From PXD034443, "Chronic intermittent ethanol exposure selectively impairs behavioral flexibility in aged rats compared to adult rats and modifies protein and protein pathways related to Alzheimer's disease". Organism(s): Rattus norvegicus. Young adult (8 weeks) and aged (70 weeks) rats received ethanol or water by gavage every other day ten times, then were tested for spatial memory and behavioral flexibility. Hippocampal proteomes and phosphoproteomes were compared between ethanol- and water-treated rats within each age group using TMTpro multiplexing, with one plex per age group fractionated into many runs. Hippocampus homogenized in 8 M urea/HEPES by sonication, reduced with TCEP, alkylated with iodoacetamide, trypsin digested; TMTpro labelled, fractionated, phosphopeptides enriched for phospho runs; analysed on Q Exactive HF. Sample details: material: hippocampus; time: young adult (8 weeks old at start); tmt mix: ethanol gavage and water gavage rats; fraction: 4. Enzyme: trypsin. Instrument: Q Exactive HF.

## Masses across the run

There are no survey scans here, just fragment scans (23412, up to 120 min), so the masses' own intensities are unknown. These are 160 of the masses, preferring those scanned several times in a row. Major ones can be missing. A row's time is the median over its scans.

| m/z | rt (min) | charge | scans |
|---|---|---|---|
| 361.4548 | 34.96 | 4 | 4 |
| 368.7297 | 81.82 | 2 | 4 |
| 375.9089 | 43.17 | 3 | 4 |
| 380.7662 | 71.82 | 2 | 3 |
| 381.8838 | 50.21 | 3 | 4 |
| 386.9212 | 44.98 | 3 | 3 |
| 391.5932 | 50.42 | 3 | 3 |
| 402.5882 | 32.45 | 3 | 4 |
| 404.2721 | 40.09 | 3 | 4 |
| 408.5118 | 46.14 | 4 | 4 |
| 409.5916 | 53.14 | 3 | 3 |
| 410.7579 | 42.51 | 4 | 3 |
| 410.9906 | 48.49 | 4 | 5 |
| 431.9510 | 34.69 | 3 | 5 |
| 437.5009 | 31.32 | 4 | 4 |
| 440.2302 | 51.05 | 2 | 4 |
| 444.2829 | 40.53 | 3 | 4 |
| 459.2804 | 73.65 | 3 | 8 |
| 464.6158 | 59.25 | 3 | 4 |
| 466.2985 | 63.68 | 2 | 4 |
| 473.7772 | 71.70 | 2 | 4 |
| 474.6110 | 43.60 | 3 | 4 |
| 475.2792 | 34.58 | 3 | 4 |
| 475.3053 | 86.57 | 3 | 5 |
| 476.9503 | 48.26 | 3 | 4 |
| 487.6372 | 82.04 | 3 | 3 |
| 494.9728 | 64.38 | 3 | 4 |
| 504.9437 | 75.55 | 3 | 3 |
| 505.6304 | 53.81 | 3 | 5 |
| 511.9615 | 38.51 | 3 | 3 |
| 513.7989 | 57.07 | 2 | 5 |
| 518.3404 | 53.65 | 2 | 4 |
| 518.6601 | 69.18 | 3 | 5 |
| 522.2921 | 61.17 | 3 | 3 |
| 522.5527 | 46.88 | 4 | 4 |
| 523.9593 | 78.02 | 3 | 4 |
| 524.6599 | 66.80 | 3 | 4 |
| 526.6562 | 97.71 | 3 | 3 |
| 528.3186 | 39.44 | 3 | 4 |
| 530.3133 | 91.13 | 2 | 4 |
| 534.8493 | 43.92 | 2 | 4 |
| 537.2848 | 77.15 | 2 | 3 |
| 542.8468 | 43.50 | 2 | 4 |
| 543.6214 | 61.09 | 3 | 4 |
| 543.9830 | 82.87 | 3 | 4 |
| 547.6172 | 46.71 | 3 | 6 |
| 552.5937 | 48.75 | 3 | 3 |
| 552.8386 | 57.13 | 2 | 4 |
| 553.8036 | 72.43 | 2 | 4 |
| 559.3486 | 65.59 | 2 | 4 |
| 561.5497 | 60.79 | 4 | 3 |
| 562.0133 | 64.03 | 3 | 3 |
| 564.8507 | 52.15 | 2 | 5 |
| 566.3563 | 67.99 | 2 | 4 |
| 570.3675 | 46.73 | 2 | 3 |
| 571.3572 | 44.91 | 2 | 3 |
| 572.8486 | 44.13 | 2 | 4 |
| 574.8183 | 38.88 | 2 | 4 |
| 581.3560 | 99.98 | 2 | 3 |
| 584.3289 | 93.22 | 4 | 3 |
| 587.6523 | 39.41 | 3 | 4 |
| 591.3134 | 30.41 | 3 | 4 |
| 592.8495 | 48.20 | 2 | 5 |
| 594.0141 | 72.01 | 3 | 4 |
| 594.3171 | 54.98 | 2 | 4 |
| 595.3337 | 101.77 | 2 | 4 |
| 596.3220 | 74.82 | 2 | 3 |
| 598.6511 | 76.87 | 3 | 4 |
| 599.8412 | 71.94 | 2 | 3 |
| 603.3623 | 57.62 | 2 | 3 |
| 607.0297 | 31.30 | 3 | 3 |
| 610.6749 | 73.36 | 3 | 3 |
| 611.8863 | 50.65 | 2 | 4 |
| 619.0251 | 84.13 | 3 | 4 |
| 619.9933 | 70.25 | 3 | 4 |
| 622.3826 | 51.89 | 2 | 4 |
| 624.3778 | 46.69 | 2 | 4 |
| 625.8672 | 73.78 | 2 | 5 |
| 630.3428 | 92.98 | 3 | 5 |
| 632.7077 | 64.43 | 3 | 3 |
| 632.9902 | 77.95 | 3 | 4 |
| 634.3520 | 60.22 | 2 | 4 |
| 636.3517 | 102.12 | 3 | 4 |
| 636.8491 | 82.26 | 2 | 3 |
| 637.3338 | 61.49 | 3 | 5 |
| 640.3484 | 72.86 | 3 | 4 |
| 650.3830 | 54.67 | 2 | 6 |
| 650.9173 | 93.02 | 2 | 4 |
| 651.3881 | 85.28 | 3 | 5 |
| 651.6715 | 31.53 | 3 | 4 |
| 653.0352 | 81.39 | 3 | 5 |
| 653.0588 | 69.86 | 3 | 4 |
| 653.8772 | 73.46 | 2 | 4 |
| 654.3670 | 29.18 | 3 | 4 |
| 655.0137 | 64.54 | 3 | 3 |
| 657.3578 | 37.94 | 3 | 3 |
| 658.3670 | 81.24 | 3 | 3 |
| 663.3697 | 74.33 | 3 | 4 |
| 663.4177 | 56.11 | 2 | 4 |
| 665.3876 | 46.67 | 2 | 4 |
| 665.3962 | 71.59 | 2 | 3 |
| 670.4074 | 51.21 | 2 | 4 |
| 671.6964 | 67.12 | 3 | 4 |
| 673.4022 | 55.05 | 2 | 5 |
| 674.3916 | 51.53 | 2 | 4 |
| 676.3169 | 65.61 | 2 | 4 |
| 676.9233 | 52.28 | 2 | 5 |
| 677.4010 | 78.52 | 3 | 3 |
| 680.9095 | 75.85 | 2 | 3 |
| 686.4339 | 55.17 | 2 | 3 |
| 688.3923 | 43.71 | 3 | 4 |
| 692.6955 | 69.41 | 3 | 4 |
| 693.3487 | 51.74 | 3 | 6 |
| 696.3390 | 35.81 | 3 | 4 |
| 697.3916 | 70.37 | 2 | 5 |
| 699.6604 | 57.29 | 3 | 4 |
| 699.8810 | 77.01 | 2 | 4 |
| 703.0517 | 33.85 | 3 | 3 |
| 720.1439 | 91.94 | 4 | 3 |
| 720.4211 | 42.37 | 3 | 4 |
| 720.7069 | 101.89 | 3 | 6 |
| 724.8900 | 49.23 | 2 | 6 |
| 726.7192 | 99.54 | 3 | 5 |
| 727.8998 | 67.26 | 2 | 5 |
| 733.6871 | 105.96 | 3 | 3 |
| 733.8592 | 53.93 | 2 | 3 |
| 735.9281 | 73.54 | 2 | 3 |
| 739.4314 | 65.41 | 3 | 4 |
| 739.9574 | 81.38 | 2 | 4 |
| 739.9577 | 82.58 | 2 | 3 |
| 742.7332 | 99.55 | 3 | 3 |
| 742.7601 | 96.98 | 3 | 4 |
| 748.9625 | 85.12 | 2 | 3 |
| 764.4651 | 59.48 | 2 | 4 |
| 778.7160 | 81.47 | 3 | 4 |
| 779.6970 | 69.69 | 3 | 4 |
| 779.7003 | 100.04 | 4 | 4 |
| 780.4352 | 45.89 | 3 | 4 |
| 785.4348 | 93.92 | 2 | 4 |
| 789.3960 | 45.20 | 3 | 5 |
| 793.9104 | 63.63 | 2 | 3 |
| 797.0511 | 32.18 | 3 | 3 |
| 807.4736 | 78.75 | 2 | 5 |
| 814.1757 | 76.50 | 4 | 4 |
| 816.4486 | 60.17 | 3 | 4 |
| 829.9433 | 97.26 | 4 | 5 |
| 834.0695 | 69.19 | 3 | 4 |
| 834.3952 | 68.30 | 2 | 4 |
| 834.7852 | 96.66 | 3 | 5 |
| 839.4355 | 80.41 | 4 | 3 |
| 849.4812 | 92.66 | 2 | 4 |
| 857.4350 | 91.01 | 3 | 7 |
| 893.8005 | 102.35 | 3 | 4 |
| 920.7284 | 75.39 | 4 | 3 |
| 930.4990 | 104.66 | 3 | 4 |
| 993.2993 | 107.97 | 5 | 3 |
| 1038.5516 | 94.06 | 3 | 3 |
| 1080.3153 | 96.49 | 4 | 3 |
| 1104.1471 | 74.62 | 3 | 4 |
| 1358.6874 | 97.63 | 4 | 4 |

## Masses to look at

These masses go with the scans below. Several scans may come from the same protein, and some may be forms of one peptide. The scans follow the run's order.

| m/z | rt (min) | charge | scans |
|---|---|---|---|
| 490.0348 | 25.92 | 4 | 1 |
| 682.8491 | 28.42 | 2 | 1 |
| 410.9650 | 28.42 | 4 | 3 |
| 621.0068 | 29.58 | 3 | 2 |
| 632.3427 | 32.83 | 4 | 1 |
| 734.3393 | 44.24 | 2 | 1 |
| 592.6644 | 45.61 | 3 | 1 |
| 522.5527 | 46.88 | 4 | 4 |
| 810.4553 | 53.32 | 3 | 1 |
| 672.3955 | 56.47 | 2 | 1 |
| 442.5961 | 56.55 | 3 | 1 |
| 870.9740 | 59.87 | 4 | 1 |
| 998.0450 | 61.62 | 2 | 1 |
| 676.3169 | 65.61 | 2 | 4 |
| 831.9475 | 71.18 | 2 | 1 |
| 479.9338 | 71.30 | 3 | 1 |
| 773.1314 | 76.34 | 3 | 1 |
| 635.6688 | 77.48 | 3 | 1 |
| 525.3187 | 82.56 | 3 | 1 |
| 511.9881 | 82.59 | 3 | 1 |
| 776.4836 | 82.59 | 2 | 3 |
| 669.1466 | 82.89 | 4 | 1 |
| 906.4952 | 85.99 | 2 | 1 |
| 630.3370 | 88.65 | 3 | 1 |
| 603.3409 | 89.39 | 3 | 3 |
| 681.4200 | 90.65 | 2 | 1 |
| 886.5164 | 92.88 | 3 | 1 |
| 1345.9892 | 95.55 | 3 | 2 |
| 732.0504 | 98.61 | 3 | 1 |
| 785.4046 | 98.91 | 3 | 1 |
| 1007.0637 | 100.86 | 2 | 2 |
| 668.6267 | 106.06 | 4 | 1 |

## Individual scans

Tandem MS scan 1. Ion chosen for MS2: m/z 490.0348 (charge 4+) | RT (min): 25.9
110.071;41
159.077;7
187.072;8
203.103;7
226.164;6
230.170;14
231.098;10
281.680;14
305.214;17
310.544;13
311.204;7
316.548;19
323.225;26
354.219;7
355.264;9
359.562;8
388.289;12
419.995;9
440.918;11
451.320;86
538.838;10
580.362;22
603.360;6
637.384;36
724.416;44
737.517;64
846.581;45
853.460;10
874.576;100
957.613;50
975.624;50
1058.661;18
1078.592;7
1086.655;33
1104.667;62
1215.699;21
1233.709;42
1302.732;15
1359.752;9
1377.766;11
Ranked matches:
#1 [TMTpro]-K[TMTpro]HTEESGEK[TMTpro] [99%]
Source protein: Secretogranin-1 (Chgb, O35314)
Marked peaks:
451.320: y1
226.164: y1^2
580.362: y2
637.384: y3
724.416: y4
853.460: y5
737.517: b1
874.576: b2
975.624: b3
1104.667: b4
1233.709: b5
440.918: b6^3
1377.766: b7
281.680: y2-H2O^2
957.613: b3-H2O
1086.655: b4-H2O
1215.699: b5-H2O
1302.732: b6-H2O
1359.752: b7-H2O
846.581: a2
159.077: GE-CO internal
187.072: GE internal
203.103: TE-CO internal
231.098: TE internal
110.071: H immonium
305.214: whole tag

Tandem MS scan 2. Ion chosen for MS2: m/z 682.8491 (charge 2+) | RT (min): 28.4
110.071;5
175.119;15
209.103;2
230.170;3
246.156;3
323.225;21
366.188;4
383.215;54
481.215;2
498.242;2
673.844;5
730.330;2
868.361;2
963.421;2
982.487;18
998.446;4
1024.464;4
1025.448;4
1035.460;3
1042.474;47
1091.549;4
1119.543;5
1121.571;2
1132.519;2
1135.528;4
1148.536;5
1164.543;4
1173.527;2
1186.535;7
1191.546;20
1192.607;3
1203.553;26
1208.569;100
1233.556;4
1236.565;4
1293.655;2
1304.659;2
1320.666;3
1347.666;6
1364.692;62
Ranked matches:
#1 [TMTpro]-ATASTMDHAR [99%]
Source protein: Myelin basic protein (Mbp, P02688)
Marked peaks:
175.119: y1
246.156: y2
383.215: y3
498.242: y4
730.330: y6
982.487: b7
1119.543: b8
366.188: y3-NH3
481.215: y4-NH3
1091.549: a8
673.844: parent-H2O^2
1364.692: parent
110.071: H immonium

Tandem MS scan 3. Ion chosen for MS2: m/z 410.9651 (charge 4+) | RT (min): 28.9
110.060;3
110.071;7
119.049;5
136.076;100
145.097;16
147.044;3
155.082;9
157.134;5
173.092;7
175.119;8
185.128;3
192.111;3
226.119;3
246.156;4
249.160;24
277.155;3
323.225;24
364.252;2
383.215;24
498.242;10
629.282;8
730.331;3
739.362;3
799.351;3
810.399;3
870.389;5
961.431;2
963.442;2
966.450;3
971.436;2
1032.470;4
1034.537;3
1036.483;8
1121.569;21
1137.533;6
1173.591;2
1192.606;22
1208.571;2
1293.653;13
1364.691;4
Against scan 2, the neutral mass is about 276.15 Da heavier. Shared peaks include that scan's y1, y2, y3, y4 and y6.
Ranked matches:
#1 [TMTpro]-YLATASTMDHAR [99%]
Source protein: Myelin basic protein (Mbp, P02688)
Marked peaks:
175.119: y1
246.156: y2
383.215: y3
192.111: y3^2
498.242: y4
629.282: y5
730.331: y6
799.351: y7-H2O
870.389: y8-H2O
971.436: y9-H2O
145.097: AT-CO internal
155.082: AT-H2O internal
157.134: LA-CO internal
173.092: AT internal
185.128: LA internal
110.071: H immonium
136.076: Y immonium

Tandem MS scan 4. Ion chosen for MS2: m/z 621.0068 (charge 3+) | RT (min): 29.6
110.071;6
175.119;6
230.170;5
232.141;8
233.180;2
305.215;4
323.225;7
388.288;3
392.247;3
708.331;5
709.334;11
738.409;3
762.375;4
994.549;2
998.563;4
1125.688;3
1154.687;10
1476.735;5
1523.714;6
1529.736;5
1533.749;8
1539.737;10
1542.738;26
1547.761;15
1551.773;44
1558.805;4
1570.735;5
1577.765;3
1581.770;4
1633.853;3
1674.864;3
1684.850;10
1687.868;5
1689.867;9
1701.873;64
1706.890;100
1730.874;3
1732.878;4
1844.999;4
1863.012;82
Ranked matches:
#1 [TMTpro]-SQSNK[TMTpro]PSYEGR [90%]
Source protein: Secretogranin-1 (Chgb, O35314)
Marked peaks:
175.119: y1
232.141: y2
708.331: y6
392.247: b1
305.215: whole tag

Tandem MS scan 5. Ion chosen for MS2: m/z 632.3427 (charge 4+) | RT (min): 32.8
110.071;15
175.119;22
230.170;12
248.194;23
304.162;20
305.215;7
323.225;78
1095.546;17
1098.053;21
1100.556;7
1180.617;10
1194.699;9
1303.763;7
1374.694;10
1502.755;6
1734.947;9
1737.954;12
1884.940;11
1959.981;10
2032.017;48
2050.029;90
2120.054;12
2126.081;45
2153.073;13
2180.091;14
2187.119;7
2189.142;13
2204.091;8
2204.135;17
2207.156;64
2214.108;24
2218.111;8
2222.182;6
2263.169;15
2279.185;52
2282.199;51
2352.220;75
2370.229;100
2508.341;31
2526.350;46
Ranked matches: no reliable match

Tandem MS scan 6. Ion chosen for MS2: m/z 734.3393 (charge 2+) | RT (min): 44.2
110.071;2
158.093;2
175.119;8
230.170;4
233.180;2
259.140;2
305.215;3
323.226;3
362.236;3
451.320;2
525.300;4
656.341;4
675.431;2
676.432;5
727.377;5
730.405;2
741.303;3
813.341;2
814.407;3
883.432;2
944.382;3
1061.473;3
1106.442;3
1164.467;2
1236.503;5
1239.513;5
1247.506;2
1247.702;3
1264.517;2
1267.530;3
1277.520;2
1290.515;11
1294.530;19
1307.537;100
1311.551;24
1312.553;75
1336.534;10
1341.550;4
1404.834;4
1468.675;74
Ranked matches:
#1 [TMTpro]-GYMASSC[Carbamidomethyl]MTR [90%]
Source protein: Protein NDRG2 (Ndrg2, Q8VBU2)
Marked peaks:
175.119: y1
741.303: y6
1106.442: y9
362.236: b1
525.300: b2
656.341: b3
727.377: b4
814.407: b5
1061.473: b7
158.093: y1-NH3
259.140: y2-NH3
883.432: b6-H2O
305.215: whole tag

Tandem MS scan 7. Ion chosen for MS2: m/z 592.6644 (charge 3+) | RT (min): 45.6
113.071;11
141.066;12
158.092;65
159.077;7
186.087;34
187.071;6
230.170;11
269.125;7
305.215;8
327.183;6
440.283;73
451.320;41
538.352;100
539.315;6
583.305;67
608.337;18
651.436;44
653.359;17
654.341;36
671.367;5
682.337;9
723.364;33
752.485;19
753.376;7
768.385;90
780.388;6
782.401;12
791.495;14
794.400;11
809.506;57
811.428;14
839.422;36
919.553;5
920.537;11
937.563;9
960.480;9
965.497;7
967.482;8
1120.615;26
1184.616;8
Ranked matches: no reliable match

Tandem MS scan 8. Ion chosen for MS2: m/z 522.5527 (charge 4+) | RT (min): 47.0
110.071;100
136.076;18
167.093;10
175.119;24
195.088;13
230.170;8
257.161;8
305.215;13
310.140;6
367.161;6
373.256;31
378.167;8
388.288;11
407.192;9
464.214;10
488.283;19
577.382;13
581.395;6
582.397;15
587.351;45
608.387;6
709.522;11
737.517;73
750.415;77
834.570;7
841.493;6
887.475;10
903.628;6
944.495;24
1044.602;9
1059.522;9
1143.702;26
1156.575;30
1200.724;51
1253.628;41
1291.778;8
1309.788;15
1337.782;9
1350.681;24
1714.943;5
Ranked matches:
#1 [TMTpro]-K[TMTpro]PPPDGHYVDVVR [99%]
Source protein: Glutathione S-transferase alpha-4 (Gsta4, P14942)
Marked peaks:
175.119: y1
373.256: y3
488.283: y4
587.351: y5
750.415: y6
887.475: y7
944.495: y8
1059.522: y9
1156.575: y10
1253.628: y11
1350.681: y12
737.517: b1
834.570: b2
1143.702: b5
1200.724: b6
1337.782: b7
1714.943: b10
257.161: y2-NH3
709.522: a1
903.628: a3
1309.788: a7
167.093: GH-CO internal
195.088: GH internal
310.140: PPD internal
367.161: PPDG internal
378.167: YVD internal
407.192: PPPD internal
464.214: PPPDG internal
110.071: H immonium
136.076: Y immonium
305.215: whole tag

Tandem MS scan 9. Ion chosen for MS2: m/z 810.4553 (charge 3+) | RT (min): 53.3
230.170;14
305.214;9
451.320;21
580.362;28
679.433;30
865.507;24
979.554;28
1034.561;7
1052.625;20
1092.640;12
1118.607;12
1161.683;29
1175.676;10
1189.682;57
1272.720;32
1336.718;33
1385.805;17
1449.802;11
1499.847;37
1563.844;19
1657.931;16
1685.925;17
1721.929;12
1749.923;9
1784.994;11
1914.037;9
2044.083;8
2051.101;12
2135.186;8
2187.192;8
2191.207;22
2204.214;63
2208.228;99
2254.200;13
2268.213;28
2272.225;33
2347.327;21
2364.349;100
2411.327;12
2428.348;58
Ranked matches:
#1 [TMTpro]-K[TMTpro]EGEHM[Oxidation]INWVEK[TMTpro] at M+1 [99%]
Source protein: ATP synthase peripheral stalk subunit b, mitochondrial (Atp5pb, P19511)
Marked peaks:
451.320: y1
580.362: y2
679.433: y3
865.507: y4
979.554: y5
1092.640: y6
1052.625: b4
1189.682: b5
1336.718: b6
1449.802: b7
1563.844: b8
1749.923: b9
1175.676: y7-CH4SO
1272.720: b6-CH4SO
1385.805: b7-CH4SO
1499.847: b8-CH4SO
1685.925: b9-CH4SO
1784.994: b10-CH4SO
1914.037: b11-CH4SO
1161.683: a5
1721.929: a9
2428.348: parent
305.214: whole tag

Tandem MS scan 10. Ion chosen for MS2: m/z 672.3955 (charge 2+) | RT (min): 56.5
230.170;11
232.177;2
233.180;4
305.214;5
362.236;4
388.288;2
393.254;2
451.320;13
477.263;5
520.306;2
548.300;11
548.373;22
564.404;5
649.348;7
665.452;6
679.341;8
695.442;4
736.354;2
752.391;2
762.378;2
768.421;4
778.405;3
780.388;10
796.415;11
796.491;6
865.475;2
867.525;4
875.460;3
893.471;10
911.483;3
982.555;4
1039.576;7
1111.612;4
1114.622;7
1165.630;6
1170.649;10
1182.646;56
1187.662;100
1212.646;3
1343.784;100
Ranked matches:
#1 [TMTpro]-GGEMTLK[TMTpro] [99%]
Source protein: Protein NDRG2 (Ndrg2, Q8VBU2)
Marked peaks:
451.320: y1
564.404: y2
665.452: y3
796.491: y4
982.555: y6
362.236: b1
548.300: b3
679.341: b4
780.388: b5
893.471: b6
762.378: b5-H2O
875.460: b6-H2O
520.306: a3
752.391: a5
865.475: a6
1343.784: parent
305.214: whole tag

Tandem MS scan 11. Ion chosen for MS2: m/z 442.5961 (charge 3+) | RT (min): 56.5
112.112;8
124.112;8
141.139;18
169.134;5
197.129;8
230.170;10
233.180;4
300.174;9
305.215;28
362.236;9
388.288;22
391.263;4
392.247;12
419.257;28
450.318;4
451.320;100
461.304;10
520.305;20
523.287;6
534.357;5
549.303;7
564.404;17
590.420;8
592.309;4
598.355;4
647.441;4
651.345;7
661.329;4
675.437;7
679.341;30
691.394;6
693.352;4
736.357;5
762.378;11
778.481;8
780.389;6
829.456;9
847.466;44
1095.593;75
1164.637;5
Against scan 10, the neutral mass is about 18.01 Da lighter. Shared peaks include scan 10's b1, b4, y1 and y2. Moved by the same mass: that scan's b5 to 762.378, y3 to 647.441, y4 to 778.481.
Ranked matches:
#1 [TMTpro]-GGEMT[Dehydrated]LK[TMTpro] [90%]
Source protein: Protein NDRG2 (Ndrg2, Q8VBU2)
Marked peaks:
451.320: y1
564.404: y2
647.441: y3
778.481: y4
362.236: b1
419.257: b2
679.341: b4
762.378: b5
661.329: b4-H2O
391.263: a2
520.305: a3
651.345: a4
169.134: T[Dehydrated]L-CO internal
197.129: T[Dehydrated]L internal
305.215: whole tag

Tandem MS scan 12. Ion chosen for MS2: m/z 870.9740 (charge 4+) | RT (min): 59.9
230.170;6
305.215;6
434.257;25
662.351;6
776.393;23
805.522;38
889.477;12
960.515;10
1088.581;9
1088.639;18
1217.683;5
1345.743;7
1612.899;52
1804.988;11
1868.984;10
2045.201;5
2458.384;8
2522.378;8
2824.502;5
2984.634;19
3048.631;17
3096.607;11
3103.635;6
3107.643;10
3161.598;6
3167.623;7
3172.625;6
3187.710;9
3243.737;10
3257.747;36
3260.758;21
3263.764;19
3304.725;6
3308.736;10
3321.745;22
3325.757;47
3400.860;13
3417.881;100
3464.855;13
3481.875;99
Ranked matches:
#1 [TMTpro]-EPMNLASQM[Oxidation]NK[TMTpro]PGIQEPADK[TMTpro]PTR [99%]
Source protein: Protein SCAI (Scai, A0A8I6GB80)
Marked peaks:
805.522: y4
1088.639: y7
1217.683: y8
1345.743: y9
1612.899: y12
2045.201: y13
434.257: b1
662.351: b3
776.393: b4
889.477: b5
960.515: b6
1868.984: b11
1804.988: b11-CH4SO
3187.710: b21-H2O
305.215: whole tag

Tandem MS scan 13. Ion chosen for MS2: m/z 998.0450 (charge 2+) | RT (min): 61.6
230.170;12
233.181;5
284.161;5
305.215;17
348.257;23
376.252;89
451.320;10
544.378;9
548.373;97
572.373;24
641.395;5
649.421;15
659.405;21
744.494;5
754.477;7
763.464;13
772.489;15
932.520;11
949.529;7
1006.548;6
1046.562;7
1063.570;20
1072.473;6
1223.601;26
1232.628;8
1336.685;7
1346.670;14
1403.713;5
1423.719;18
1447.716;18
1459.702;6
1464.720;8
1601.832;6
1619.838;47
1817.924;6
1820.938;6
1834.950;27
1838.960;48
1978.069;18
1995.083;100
Ranked matches:
#1 [TMTpro]-APVSIC[Carbamidomethyl]GGGENTPK[TMTpro] [99%]
Source protein: RING-type E3 ubiquitin transferase (Pja1, A0A8I6AEG5)
Marked peaks:
451.320: y1
548.373: y2
649.421: y3
763.464: y4
949.529: y6
1006.548: y7
1063.570: y8
1223.601: y9
1336.685: y10
1423.719: y11
1619.838: y13
376.252: b1
572.373: b3
659.405: b4
772.489: b5
932.520: b6
1046.562: b8
1232.628: b10
1346.670: b11
1447.716: b12
1601.832: y13-H2O
641.395: b4-H2O
754.477: b5-H2O
348.257: a1
544.378: a3
744.494: a5
1995.083: parent
284.161: PVS internal
305.215: whole tag

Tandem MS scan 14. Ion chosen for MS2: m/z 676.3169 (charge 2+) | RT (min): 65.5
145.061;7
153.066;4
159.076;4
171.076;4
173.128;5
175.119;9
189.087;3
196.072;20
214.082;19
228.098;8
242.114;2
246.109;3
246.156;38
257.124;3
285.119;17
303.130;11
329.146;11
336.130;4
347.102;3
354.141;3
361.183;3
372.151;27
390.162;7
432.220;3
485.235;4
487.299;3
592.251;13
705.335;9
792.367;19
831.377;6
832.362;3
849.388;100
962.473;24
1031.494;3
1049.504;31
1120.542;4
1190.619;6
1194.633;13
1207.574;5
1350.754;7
Ranked matches: no peptide assigned

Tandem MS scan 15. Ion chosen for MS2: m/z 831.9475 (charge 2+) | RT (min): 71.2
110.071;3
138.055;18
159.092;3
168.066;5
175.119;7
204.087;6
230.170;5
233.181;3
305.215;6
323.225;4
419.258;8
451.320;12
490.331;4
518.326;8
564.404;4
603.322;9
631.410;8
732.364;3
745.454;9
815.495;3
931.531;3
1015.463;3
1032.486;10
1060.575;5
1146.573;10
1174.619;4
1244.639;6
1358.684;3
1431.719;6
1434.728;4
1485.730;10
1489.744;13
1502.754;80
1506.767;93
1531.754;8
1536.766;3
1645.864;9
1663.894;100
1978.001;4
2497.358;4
Ranked matches:
#1 [TMTpro]-NVINWENVSQR [99%]
Source protein: Superoxide dismutase [Mn], mitochondrial (Sod2, P07895)
Marked peaks:
175.119: y1
603.322: y5
732.364: y6
1032.486: y8
1244.639: y10
419.258: b1
518.326: b2
631.410: b3
745.454: b4
931.531: b5
1060.575: b6
1174.619: b7
1015.463: y8-NH3
490.331: a2
159.092: W immonium
305.215: whole tag

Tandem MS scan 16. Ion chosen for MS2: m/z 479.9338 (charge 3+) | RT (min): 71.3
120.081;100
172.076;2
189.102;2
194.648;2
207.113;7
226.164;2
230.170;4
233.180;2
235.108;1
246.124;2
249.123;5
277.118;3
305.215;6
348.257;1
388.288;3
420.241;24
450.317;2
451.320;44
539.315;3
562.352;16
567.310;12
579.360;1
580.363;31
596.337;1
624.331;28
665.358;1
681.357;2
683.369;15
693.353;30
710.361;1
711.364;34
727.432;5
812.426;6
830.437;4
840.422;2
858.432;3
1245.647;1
Ranked matches:
#1 [TMTpro]-DFGSFEK[TMTpro] [99%]
Source protein: Superoxide dismutase [Mn], mitochondrial (Sod2, P07895)
Marked peaks:
451.320: y1
226.164: y1^2
580.363: y2
727.432: y3
420.241: b1
567.310: b2
624.331: b3
711.364: b4
858.432: b5
562.352: y2-H2O
693.353: b4-H2O
840.422: b5-H2O
539.315: a2
596.337: a3
683.369: a4
830.437: a5
207.113: SF-CO internal
235.108: SF internal
249.123: FE-CO internal
277.118: FE internal
120.081: F immonium
305.215: whole tag

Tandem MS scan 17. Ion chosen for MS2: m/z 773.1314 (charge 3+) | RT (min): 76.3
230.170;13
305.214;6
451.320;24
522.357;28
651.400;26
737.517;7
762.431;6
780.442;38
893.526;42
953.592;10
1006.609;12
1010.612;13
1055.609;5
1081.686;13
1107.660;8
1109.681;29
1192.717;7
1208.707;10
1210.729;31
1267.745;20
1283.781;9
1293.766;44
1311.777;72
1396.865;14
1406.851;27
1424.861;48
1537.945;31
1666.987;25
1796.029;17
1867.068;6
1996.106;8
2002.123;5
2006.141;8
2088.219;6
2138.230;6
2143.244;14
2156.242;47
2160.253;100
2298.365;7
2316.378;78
Ranked matches:
#1 [TMTpro]-K[TMTpro]SEGVTTILEEAK[TMTpro] [99%]
Source protein: Protein diaphanous homolog 1 (Diaph1, F1M775)
Marked peaks:
451.320: y1
522.357: y2
651.400: y3
780.442: y4
893.526: y5
1006.609: y6
1107.660: y7
1208.707: y8
737.517: b1
953.592: b3
1010.612: b4
1109.681: b5
1210.729: b6
1311.777: b7
1424.861: b8
1537.945: b9
1666.987: b10
1796.029: b11
1867.068: b12
762.431: y4-H2O
1192.717: b6-H2O
1293.766: b7-H2O
1406.851: b8-H2O
1081.686: a5
1283.781: a7
1396.865: a8
305.214: whole tag

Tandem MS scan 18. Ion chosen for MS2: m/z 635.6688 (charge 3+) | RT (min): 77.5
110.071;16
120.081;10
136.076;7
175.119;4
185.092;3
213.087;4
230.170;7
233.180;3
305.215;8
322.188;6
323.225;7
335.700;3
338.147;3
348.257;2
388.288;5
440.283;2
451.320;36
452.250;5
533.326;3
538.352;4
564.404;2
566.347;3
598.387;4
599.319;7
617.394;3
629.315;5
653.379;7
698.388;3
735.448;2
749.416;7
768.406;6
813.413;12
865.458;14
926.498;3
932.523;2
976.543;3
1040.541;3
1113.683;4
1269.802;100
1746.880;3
Ranked matches:
#1 [TMTpro]-M[Oxidation]FVDLNPDSDK[TMTpro] [99%]
Source protein: Guanine nucleotide-binding protein G(q) subunit alpha (Gnaq, P82471) (or a close relative)
Marked peaks:
451.320: y1
566.347: y2
653.379: y3
768.406: y4
865.458: y5
452.250: b1
599.319: b2
698.388: b3
813.413: b4
926.498: b5
1040.541: b6
749.416: b4-CH4SO
976.543: b6-CH4SO
120.081: F immonium
305.215: whole tag

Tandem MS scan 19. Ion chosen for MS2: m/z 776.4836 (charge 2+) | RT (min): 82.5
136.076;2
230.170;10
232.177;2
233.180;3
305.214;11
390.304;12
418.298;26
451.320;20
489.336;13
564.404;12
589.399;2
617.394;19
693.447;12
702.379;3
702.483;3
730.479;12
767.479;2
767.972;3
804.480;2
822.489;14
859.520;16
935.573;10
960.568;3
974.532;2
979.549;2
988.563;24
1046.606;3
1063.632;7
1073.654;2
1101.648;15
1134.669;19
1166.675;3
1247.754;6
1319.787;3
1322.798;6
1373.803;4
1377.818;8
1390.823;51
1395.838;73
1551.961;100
Ranked matches:
#1 [TMTpro]-IAQLEEIK[TMTpro] [99%]
Source protein: ATP synthase peripheral stalk subunit b, mitochondrial (Atp5pb, P19511)
Marked peaks:
451.320: y1
564.404: y2
693.447: y3
822.489: y4
935.573: y5
1063.632: y6
1134.669: y7
418.298: b1
489.336: b2
617.394: b3
730.479: b4
859.520: b5
988.563: b6
1101.648: b7
804.480: y4-H2O
1046.606: y6-NH3
390.304: a1
589.399: a3
702.483: a4
960.568: a6
1073.654: a7
767.479: parent-H2O^2
767.972: parent-NH3^2
1551.961: parent
305.214: whole tag

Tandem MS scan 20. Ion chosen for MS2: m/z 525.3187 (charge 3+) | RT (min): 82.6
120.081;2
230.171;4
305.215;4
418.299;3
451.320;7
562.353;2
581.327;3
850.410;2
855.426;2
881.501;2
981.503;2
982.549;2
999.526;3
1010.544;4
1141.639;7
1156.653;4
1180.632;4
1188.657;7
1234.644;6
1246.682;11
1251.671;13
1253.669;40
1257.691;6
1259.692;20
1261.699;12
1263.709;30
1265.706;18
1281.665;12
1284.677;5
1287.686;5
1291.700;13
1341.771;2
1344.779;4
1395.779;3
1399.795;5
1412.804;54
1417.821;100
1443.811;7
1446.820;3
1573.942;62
Ranked matches: not identified

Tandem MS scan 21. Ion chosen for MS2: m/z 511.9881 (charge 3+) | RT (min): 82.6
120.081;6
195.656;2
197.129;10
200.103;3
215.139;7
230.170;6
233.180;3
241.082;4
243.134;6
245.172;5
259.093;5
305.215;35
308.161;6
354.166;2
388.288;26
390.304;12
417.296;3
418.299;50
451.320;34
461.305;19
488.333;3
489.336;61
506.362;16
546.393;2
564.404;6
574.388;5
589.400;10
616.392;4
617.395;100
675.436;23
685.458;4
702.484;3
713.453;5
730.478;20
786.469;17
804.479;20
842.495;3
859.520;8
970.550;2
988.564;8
Against scan 19, this peptide measures about 18.01 Da lighter. Shared peaks include scan 19's b1, b2, b3, b4, b5, y1 and y2. Moved by the same mass: that scan's b6 to 970.550, y3 to 675.436, y4 to 804.479.
Ranked matches:
#1 [TMTpro]-IAQLEE[Dehydrated]IK[TMTpro] [90%]
Source protein: ATP synthase peripheral stalk subunit b, mitochondrial (Atp5pb, P19511)
Marked peaks:
451.320: y1
564.404: y2
675.436: y3
804.479: y4
418.299: b1
489.336: b2
617.395: b3
730.478: b4
859.520: b5
970.550: b6
546.393: y2-H2O
786.469: y4-H2O
713.453: b4-NH3
842.495: b5-NH3
390.304: a1
589.400: a3
702.484: a4
200.103: AQ internal
215.139: LE-CO internal
241.082: EE[Dehydrated] internal
243.134: LE internal
354.166: LEE[Dehydrated] internal
305.215: whole tag

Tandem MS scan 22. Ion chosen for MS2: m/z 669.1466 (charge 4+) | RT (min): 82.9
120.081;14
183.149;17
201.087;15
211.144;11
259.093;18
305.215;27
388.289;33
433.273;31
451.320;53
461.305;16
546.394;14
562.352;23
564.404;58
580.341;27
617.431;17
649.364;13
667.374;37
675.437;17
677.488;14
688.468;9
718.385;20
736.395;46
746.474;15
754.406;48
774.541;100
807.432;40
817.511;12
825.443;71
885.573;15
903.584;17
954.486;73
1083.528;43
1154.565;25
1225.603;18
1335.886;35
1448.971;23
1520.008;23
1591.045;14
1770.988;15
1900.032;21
Ranked matches:
#1 [TMTpro]-QFSSAEEAALK[TMTpro]EPIIK[TMTpro] [99%]
Source protein: Methylcrotonoyl-CoA carboxylase beta chain, mitochondrial (Mccc2, Q5XIT9)
Marked peaks:
451.320: y1
564.404: y2
677.488: y3
774.541: y4
903.584: y5
1335.886: y6
1448.971: y7
1520.008: y8
1591.045: y9
433.273: b1
580.341: b2
667.374: b3
754.406: b4
825.443: b5
954.486: b6
1083.528: b7
1154.565: b8
1225.603: b9
1770.988: b11
1900.032: b12
546.394: y2-H2O
885.573: y5-H2O
649.364: b3-H2O
736.395: b4-H2O
807.432: b5-H2O
183.149: PI-CO internal
201.087: AE internal
211.144: PI internal
259.093: EE internal
562.352: K[TMTpro]E internal
617.431: ALK[TMTpro] internal
675.437: LK[TMTpro]E internal
688.468: AALK[TMTpro] internal
746.474: ALK[TMTpro]E internal
120.081: F immonium
305.215: whole tag

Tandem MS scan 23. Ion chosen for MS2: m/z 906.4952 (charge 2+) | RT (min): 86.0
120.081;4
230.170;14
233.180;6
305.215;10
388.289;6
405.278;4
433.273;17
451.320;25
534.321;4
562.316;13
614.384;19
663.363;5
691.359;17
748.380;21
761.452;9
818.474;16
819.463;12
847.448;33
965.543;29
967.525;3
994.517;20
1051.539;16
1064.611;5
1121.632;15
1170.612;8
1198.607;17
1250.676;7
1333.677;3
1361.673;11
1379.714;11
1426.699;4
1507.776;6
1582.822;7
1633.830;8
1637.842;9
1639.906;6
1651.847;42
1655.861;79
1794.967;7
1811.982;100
Ranked matches:
#1 [TMTpro]-QEEGVFGFYK[TMTpro] [99%]
Source protein: Mitochondrial outer membrane protein SLC25A46 (Slc25a46, Q5EB62)
Marked peaks:
451.320: y1
614.384: y2
761.452: y3
818.474: y4
965.543: y5
1064.611: y6
1121.632: y7
1250.676: y8
1379.714: y9
433.273: b1
562.316: b2
691.359: b3
748.380: b4
847.448: b5
994.517: b6
1051.539: b7
1198.607: b8
1361.673: b9
405.278: a1
534.321: a2
663.363: a3
1170.612: a8
1333.677: a9
1811.982: parent
120.081: F immonium
305.215: whole tag

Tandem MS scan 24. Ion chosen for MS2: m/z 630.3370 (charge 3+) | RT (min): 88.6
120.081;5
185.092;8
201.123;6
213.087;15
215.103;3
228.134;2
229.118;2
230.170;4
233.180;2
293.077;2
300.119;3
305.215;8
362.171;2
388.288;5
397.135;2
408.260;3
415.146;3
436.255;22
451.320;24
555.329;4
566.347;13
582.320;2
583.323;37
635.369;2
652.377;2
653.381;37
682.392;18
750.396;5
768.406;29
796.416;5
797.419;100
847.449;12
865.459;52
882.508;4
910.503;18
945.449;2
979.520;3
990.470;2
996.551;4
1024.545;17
Compared with scan 18, this peptide measures about 16.00 Da lighter. Shared peaks include scan 18's y1, y2, y3, y4 and y5. Shifted by that mass: that scan's b1 to 436.255, b2 to 583.323, b3 to 682.392, b4 to 797.419, b5 to 910.503.
Ranked matches:
#1 [TMTpro]-MFVDLNPDSDK[TMTpro] [99%]
Source protein: Guanine nucleotide-binding protein G(q) subunit alpha (Gnaq, P82471) (or a close relative)
Marked peaks:
451.320: y1
566.347: y2
653.381: y3
768.406: y4
865.459: y5
436.255: b1
583.323: b2
682.392: b3
797.419: b4
910.503: b5
1024.545: b6
635.369: y3-H2O
750.396: y4-H2O
847.449: y5-H2O
408.260: a1
555.329: a2
882.508: a5
996.551: a6
185.092: PD-CO internal
201.123: DL-CO internal
213.087: PD internal
215.103: VD internal
228.134: LN internal
229.118: DL internal
300.119: PDS internal
362.171: FVD internal
415.146: PDSD internal
120.081: F immonium
305.215: whole tag

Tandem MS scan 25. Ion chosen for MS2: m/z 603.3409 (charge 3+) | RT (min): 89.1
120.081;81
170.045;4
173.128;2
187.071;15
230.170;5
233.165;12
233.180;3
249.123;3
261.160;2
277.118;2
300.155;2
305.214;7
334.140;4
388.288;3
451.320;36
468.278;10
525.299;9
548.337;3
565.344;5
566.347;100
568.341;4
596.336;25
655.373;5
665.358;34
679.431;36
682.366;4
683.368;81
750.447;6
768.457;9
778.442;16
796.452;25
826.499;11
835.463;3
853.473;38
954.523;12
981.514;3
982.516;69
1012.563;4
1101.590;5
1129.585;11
Ranked matches:
#1 [TMTpro]-YGASIGEFIDK[TMTpro] [99%]
Source protein: ATP synthase peripheral stalk subunit b, mitochondrial (Atp5pb, P19511)
Marked peaks:
451.320: y1
566.347: y2
679.431: y3
826.499: y4
1012.563: y6
468.278: b1
525.299: b2
596.336: b3
683.368: b4
796.452: b5
853.473: b6
982.516: b7
1129.585: b8
548.337: y2-H2O
665.358: b4-H2O
778.442: b5-H2O
835.463: b6-H2O
568.341: a3
655.373: a4
768.457: a5
954.523: a7
1101.590: a8
187.071: GE internal
233.165: FI-CO internal
249.123: EF-CO internal
261.160: FI internal
277.118: EF internal
300.155: IGE internal
334.140: GEF internal
120.081: F immonium
305.214: whole tag

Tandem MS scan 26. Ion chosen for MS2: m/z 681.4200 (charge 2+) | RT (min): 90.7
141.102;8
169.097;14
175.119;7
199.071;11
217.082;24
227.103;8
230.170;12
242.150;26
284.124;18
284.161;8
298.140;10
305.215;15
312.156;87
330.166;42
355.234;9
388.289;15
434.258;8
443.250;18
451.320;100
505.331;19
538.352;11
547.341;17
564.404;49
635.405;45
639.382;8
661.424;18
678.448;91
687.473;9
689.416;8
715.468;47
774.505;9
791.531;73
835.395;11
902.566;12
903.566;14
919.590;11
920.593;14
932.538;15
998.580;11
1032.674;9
Ranked matches:
#1 DTILQLNLK[TMTpro] [99%]
Source protein: Guanine nucleotide-binding protein G(q) subunit alpha (Gnaq, P82471) (or a close relative)
Marked peaks:
451.320: y1
564.404: y2
678.448: y3
791.531: y4
919.590: y5
1032.674: y6
217.082: b2
330.166: b3
443.250: b4
661.424: y3-NH3
774.505: y4-NH3
902.566: y5-NH3
199.071: b2-H2O
312.156: b3-H2O
242.150: LQ internal
355.234: ILQ internal
305.215: whole tag

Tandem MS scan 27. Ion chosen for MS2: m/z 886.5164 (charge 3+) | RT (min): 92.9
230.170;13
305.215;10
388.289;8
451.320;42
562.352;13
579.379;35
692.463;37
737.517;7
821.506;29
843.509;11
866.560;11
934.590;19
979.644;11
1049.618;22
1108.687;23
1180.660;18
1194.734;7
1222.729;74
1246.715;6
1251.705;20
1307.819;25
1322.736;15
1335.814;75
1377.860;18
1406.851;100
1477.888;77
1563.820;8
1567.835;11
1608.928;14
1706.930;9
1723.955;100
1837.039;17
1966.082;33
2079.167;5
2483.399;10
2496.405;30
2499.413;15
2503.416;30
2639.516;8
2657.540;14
Ranked matches:
#1 [TMTpro]-K[TMTpro]ELENLAAMDLELQK[TMTpro] [99%]
Source protein: Secretogranin-1 (Chgb, O35314)
Marked peaks:
451.320: y1
579.379: y2
692.463: y3
821.506: y4
934.590: y5
1049.618: y6
1180.660: y7
1251.705: y8
1322.736: y9
737.517: b1
866.560: b2
979.644: b3
1108.687: b4
1222.729: b5
1335.814: b6
1406.851: b7
1477.888: b8
1608.928: b9
1723.955: b10
1837.039: b11
1966.082: b12
2079.167: b13
562.352: y2-NH3
1706.930: b10-NH3
1194.734: a5
1307.819: a6
2657.540: parent
305.215: whole tag

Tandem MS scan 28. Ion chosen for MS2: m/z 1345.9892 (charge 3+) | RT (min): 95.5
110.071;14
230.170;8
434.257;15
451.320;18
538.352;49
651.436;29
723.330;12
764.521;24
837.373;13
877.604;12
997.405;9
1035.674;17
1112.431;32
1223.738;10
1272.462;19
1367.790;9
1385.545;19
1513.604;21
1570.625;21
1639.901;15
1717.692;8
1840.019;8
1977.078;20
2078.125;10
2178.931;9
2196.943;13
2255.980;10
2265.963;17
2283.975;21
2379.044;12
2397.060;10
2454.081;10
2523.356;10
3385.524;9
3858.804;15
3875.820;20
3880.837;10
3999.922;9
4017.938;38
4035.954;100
Ranked matches:
#1 [TMTpro]-EC[Carbamidomethyl]ENC[Carbamidomethyl]DC[Carbamidomethyl]LQGFQLTHSLGGGTGSGMGTLLISK[TMTpro] [99%]
Source protein: Tubulin beta-3 chain (Tubb3, Q4QRB4)
Marked peaks:
451.320: y1
538.352: y2
651.436: y3
764.521: y4
877.604: y5
1035.674: y7
1223.738: y9
1367.790: y11
1639.901: y15
1840.019: y17
1977.078: y18
2078.125: y19
2523.356: y23
434.257: b1
723.330: b3
837.373: b4
997.405: b5
1112.431: b6
1272.462: b7
1385.545: b8
1513.604: b9
1570.625: b10
1717.692: b11
2196.943: b15
2283.975: b16
2397.060: b17
2454.081: b18
3385.524: b29
2178.931: b15-H2O
2265.963: b16-H2O
2379.044: b17-H2O
2255.980: a16
4035.954: parent
110.071: H immonium

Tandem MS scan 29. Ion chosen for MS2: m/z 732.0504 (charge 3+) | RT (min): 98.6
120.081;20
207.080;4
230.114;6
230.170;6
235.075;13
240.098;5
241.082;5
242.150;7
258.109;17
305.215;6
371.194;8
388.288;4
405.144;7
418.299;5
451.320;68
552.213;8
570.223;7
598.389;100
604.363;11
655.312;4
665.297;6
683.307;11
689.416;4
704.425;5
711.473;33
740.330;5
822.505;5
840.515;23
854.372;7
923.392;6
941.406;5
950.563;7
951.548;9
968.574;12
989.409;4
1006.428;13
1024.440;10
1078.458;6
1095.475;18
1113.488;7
Ranked matches:
#1 M[Oxidation]SSTFIGNSTAIQELFK[TMTpro] [99%]
Source protein: Tubulin beta-3 chain (Tubb3, Q4QRB4)
Marked peaks:
451.320: y1
598.389: y2
711.473: y3
840.515: y4
968.574: y5
235.075: b2
570.223: b5
683.307: b6
740.330: b7
854.372: b8
941.406: b9
1113.488: b11
822.505: y4-H2O
950.563: y5-H2O
951.548: y5-NH3
258.109: b3-CH4SO
405.144: b4-H2O
552.213: b5-H2O
665.297: b6-H2O
923.392: b9-H2O
1024.440: b10-H2O
1095.475: b11-H2O
207.080: a2
655.312: a6
242.150: IQ internal
371.194: IQE internal
120.081: F immonium
305.215: whole tag

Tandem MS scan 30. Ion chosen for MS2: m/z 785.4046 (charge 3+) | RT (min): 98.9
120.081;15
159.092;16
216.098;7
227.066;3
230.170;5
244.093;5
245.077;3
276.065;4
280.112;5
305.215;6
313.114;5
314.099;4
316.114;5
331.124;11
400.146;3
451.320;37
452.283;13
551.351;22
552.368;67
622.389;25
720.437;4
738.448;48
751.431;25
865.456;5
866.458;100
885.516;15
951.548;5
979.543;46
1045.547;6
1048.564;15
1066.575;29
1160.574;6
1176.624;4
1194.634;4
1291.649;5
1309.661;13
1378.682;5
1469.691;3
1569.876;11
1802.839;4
Ranked matches:
#1 [TMTpro]-FVAEDLSQDC[Carbamidomethyl]FWTK[TMTpro] [99%]
Source protein: Protein diaphanous homolog 1 (Diaph1, F1M775)
Marked peaks:
451.320: y1
552.368: y2
738.448: y3
885.516: y4
1045.547: y5
1160.574: y6
452.283: b1
551.351: b2
622.389: b3
751.431: b4
866.458: b5
979.543: b6
1066.575: b7
1194.634: b8
1309.661: b9
1469.691: b10
1802.839: b12
720.437: y3-H2O
1048.564: b7-H2O
1176.624: b8-H2O
1291.649: b9-H2O
951.548: a6
216.098: SQ internal
227.066: ED-H2O internal
244.093: QD internal
245.077: ED internal
276.065: DC[Carbamidomethyl] internal
313.114: SQD-H2O internal
316.114: AED internal
331.124: SQD internal
120.081: F immonium
159.092: W immonium
305.215: whole tag

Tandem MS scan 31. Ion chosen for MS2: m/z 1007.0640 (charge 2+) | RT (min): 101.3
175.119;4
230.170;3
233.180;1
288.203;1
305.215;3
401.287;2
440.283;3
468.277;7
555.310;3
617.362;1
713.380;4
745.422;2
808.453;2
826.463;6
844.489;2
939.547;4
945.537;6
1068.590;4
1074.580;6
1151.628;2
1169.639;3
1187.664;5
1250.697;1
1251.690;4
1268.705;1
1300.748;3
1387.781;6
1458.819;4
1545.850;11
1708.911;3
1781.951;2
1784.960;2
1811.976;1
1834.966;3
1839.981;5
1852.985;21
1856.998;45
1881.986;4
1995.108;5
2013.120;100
Ranked matches:
#1 [TMTpro]-YSASLIETVQSEIIR [99%]
Source protein: Mitochondrial outer membrane protein SLC25A46 (Slc25a46, Q5EB62)
Marked peaks:
175.119: y1
288.203: y2
401.287: y3
617.362: y5
745.422: y6
844.489: y7
945.537: y8
1074.580: y9
1187.664: y10
1300.748: y11
1387.781: y12
1458.819: y13
1545.850: y14
468.277: b1
555.310: b2
713.380: b4
826.463: b5
939.547: b6
1068.590: b7
1169.639: b8
1268.705: b9
808.453: b5-H2O
1151.628: b8-H2O
1250.697: b9-H2O
1708.911: b13-NH3
440.283: a1
2013.120: parent
305.215: whole tag

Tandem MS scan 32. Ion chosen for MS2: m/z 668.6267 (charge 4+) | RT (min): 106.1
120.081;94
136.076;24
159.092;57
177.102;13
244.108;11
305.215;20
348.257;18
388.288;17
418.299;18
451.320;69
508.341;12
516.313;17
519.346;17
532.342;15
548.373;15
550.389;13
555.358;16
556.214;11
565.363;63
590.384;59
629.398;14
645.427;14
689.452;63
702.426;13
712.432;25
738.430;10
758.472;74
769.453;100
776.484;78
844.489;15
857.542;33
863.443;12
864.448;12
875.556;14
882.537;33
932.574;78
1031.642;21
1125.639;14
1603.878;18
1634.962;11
Ranked matches:
#1 [TMTpro]-LTAVSVGVQGSGWGWLGFNK[TMTpro] [99%]
Source protein: Superoxide dismutase [Mn], mitochondrial (Sod2, P07895)
Marked peaks:
451.320: y1
565.363: y2
712.432: y3
769.453: y4
882.537: y5
1125.639: y7
418.299: b1
519.346: b2
590.384: b3
689.452: b4
776.484: b5
875.556: b6
932.574: b7
1031.642: b8
1603.878: b14
758.472: b5-H2O
857.542: b6-H2O
244.108: GW internal
120.081: F immonium
159.092: W immonium
305.215: whole tag

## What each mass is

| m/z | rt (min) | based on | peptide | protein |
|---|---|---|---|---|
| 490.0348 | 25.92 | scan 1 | [TMTpro]-K[TMTpro]HTEESGEK[TMTpro] | Chgb |
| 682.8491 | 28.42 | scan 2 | [TMTpro]-ATASTMDHAR | Mbp |
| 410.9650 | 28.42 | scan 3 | [TMTpro]-YLATASTMDHAR | Mbp |
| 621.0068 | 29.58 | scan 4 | [TMTpro]-SQSNK[TMTpro]PSYEGR | Chgb |
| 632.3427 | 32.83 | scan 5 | unassigned | - |
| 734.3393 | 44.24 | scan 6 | [TMTpro]-GYMASSC[Carbamidomethyl]MTR | Ndrg2 |
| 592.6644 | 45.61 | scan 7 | unassigned | - |
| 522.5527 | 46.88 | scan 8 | [TMTpro]-K[TMTpro]PPPDGHYVDVVR | Gsta4 |
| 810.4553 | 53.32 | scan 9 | [TMTpro]-K[TMTpro]EGEHM[Oxidation]INWVEK[TMTpro] at M+1 | Atp5pb |
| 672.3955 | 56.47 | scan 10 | [TMTpro]-GGEMTLK[TMTpro] | Ndrg2 |
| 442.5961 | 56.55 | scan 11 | [TMTpro]-GGEMT[Dehydrated]LK[TMTpro] | Ndrg2 |
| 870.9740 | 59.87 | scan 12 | [TMTpro]-EPMNLASQM[Oxidation]NK[TMTpro]PGIQEPADK[TMTpro]PTR | Scai |
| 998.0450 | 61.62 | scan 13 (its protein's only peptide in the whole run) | [TMTpro]-APVSIC[Carbamidomethyl]GGGENTPK[TMTpro] | Pja1 (rests on one peptide) |
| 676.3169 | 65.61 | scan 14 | unassigned | - |
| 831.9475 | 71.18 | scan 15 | [TMTpro]-NVINWENVSQR | Sod2 |
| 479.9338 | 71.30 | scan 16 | [TMTpro]-DFGSFEK[TMTpro] | Sod2 |
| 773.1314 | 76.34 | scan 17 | [TMTpro]-K[TMTpro]SEGVTTILEEAK[TMTpro] | Diaph1 |
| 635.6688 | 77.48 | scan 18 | [TMTpro]-M[Oxidation]FVDLNPDSDK[TMTpro] | Gnaq (or a close relative) |
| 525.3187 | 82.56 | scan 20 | unassigned | - |
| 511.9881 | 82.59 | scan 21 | [TMTpro]-IAQLEE[Dehydrated]IK[TMTpro] | Atp5pb |
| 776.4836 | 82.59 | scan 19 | [TMTpro]-IAQLEEIK[TMTpro] | Atp5pb |
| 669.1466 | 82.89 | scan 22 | [TMTpro]-QFSSAEEAALK[TMTpro]EPIIK[TMTpro] | Mccc2 |
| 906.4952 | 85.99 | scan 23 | [TMTpro]-QEEGVFGFYK[TMTpro] | Slc25a46 |
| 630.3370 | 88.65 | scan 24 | [TMTpro]-MFVDLNPDSDK[TMTpro] | Gnaq (or a close relative) |
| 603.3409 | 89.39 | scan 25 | [TMTpro]-YGASIGEFIDK[TMTpro] | Atp5pb |
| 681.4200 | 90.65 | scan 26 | DTILQLNLK[TMTpro] | Gnaq (or a close relative) |
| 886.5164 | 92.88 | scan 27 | [TMTpro]-K[TMTpro]ELENLAAMDLELQK[TMTpro] | Chgb |
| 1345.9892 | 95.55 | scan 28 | [TMTpro]-EC[Carbamidomethyl]ENC[Carbamidomethyl]DC[Carbamidomethyl]LQGFQLTHSLGGGTGSGMGTLLISK[TMTpro] | Tubb3 |
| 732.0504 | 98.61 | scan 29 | M[Oxidation]SSTFIGNSTAIQELFK[TMTpro] | Tubb3 |
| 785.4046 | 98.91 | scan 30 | [TMTpro]-FVAEDLSQDC[Carbamidomethyl]FWTK[TMTpro] | Diaph1 |
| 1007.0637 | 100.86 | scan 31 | [TMTpro]-YSASLIETVQSEIIR | Slc25a46 |
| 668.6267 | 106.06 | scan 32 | [TMTpro]-LTAVSVGVQGSGWGWLGFNK[TMTpro] | Sod2 |

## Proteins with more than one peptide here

- Scans 1, 4 and 27: 3 peptides of Secretogranin-1 (Chgb, O35314). These scans cover residues 185-193, 285-295 and 652-666 of its 675 residues.
- Scans 2 and 3: 2 peptides of Myelin basic protein (Mbp, P02688). These scans cover residues 15-26 of its 195 residues.
- Scans 6, 10 and 11: 2 peptides of Protein NDRG2 (Ndrg2, Q8VBU2). These scans cover residues 248-254 and 315-324 of its 371 residues.
- Scans 9, 19, 21 and 25: 3 peptides of ATP synthase peripheral stalk subunit b, mitochondrial (Atp5pb, P19511). These scans cover residues 116-126, 132-139 and 210-221 of its 256 residues.
- Scans 15, 16 and 32: 3 peptides of Superoxide dismutase [Mn], mitochondrial (Sod2, P07895). These scans cover residues 124-130, 135-154 and 206-216 of its 222 residues.
- Scans 17 and 30: 2 peptides of Protein diaphanous homolog 1 (Diaph1, F1M775). These scans cover residues 780-793 and 1246-1258 of its 1265 residues.
- Scans 18, 24 and 26: 2 peptides of Guanine nucleotide-binding protein G(q) subunit alpha (Gnaq, P82471). These scans cover residues 312-322 and 346-354 of its 359 residues. Each could also come from a close relative.
- Scans 23 and 31: 2 peptides of Mitochondrial outer membrane protein SLC25A46 (Slc25a46, Q5EB62). These scans cover residues 217-231 and 378-387 of its 418 residues.
- Scans 28 and 29: 2 peptides of Tubulin beta-3 chain (Tubb3, Q4QRB4). These scans cover residues 123-154 and 363-379 of its 450 residues.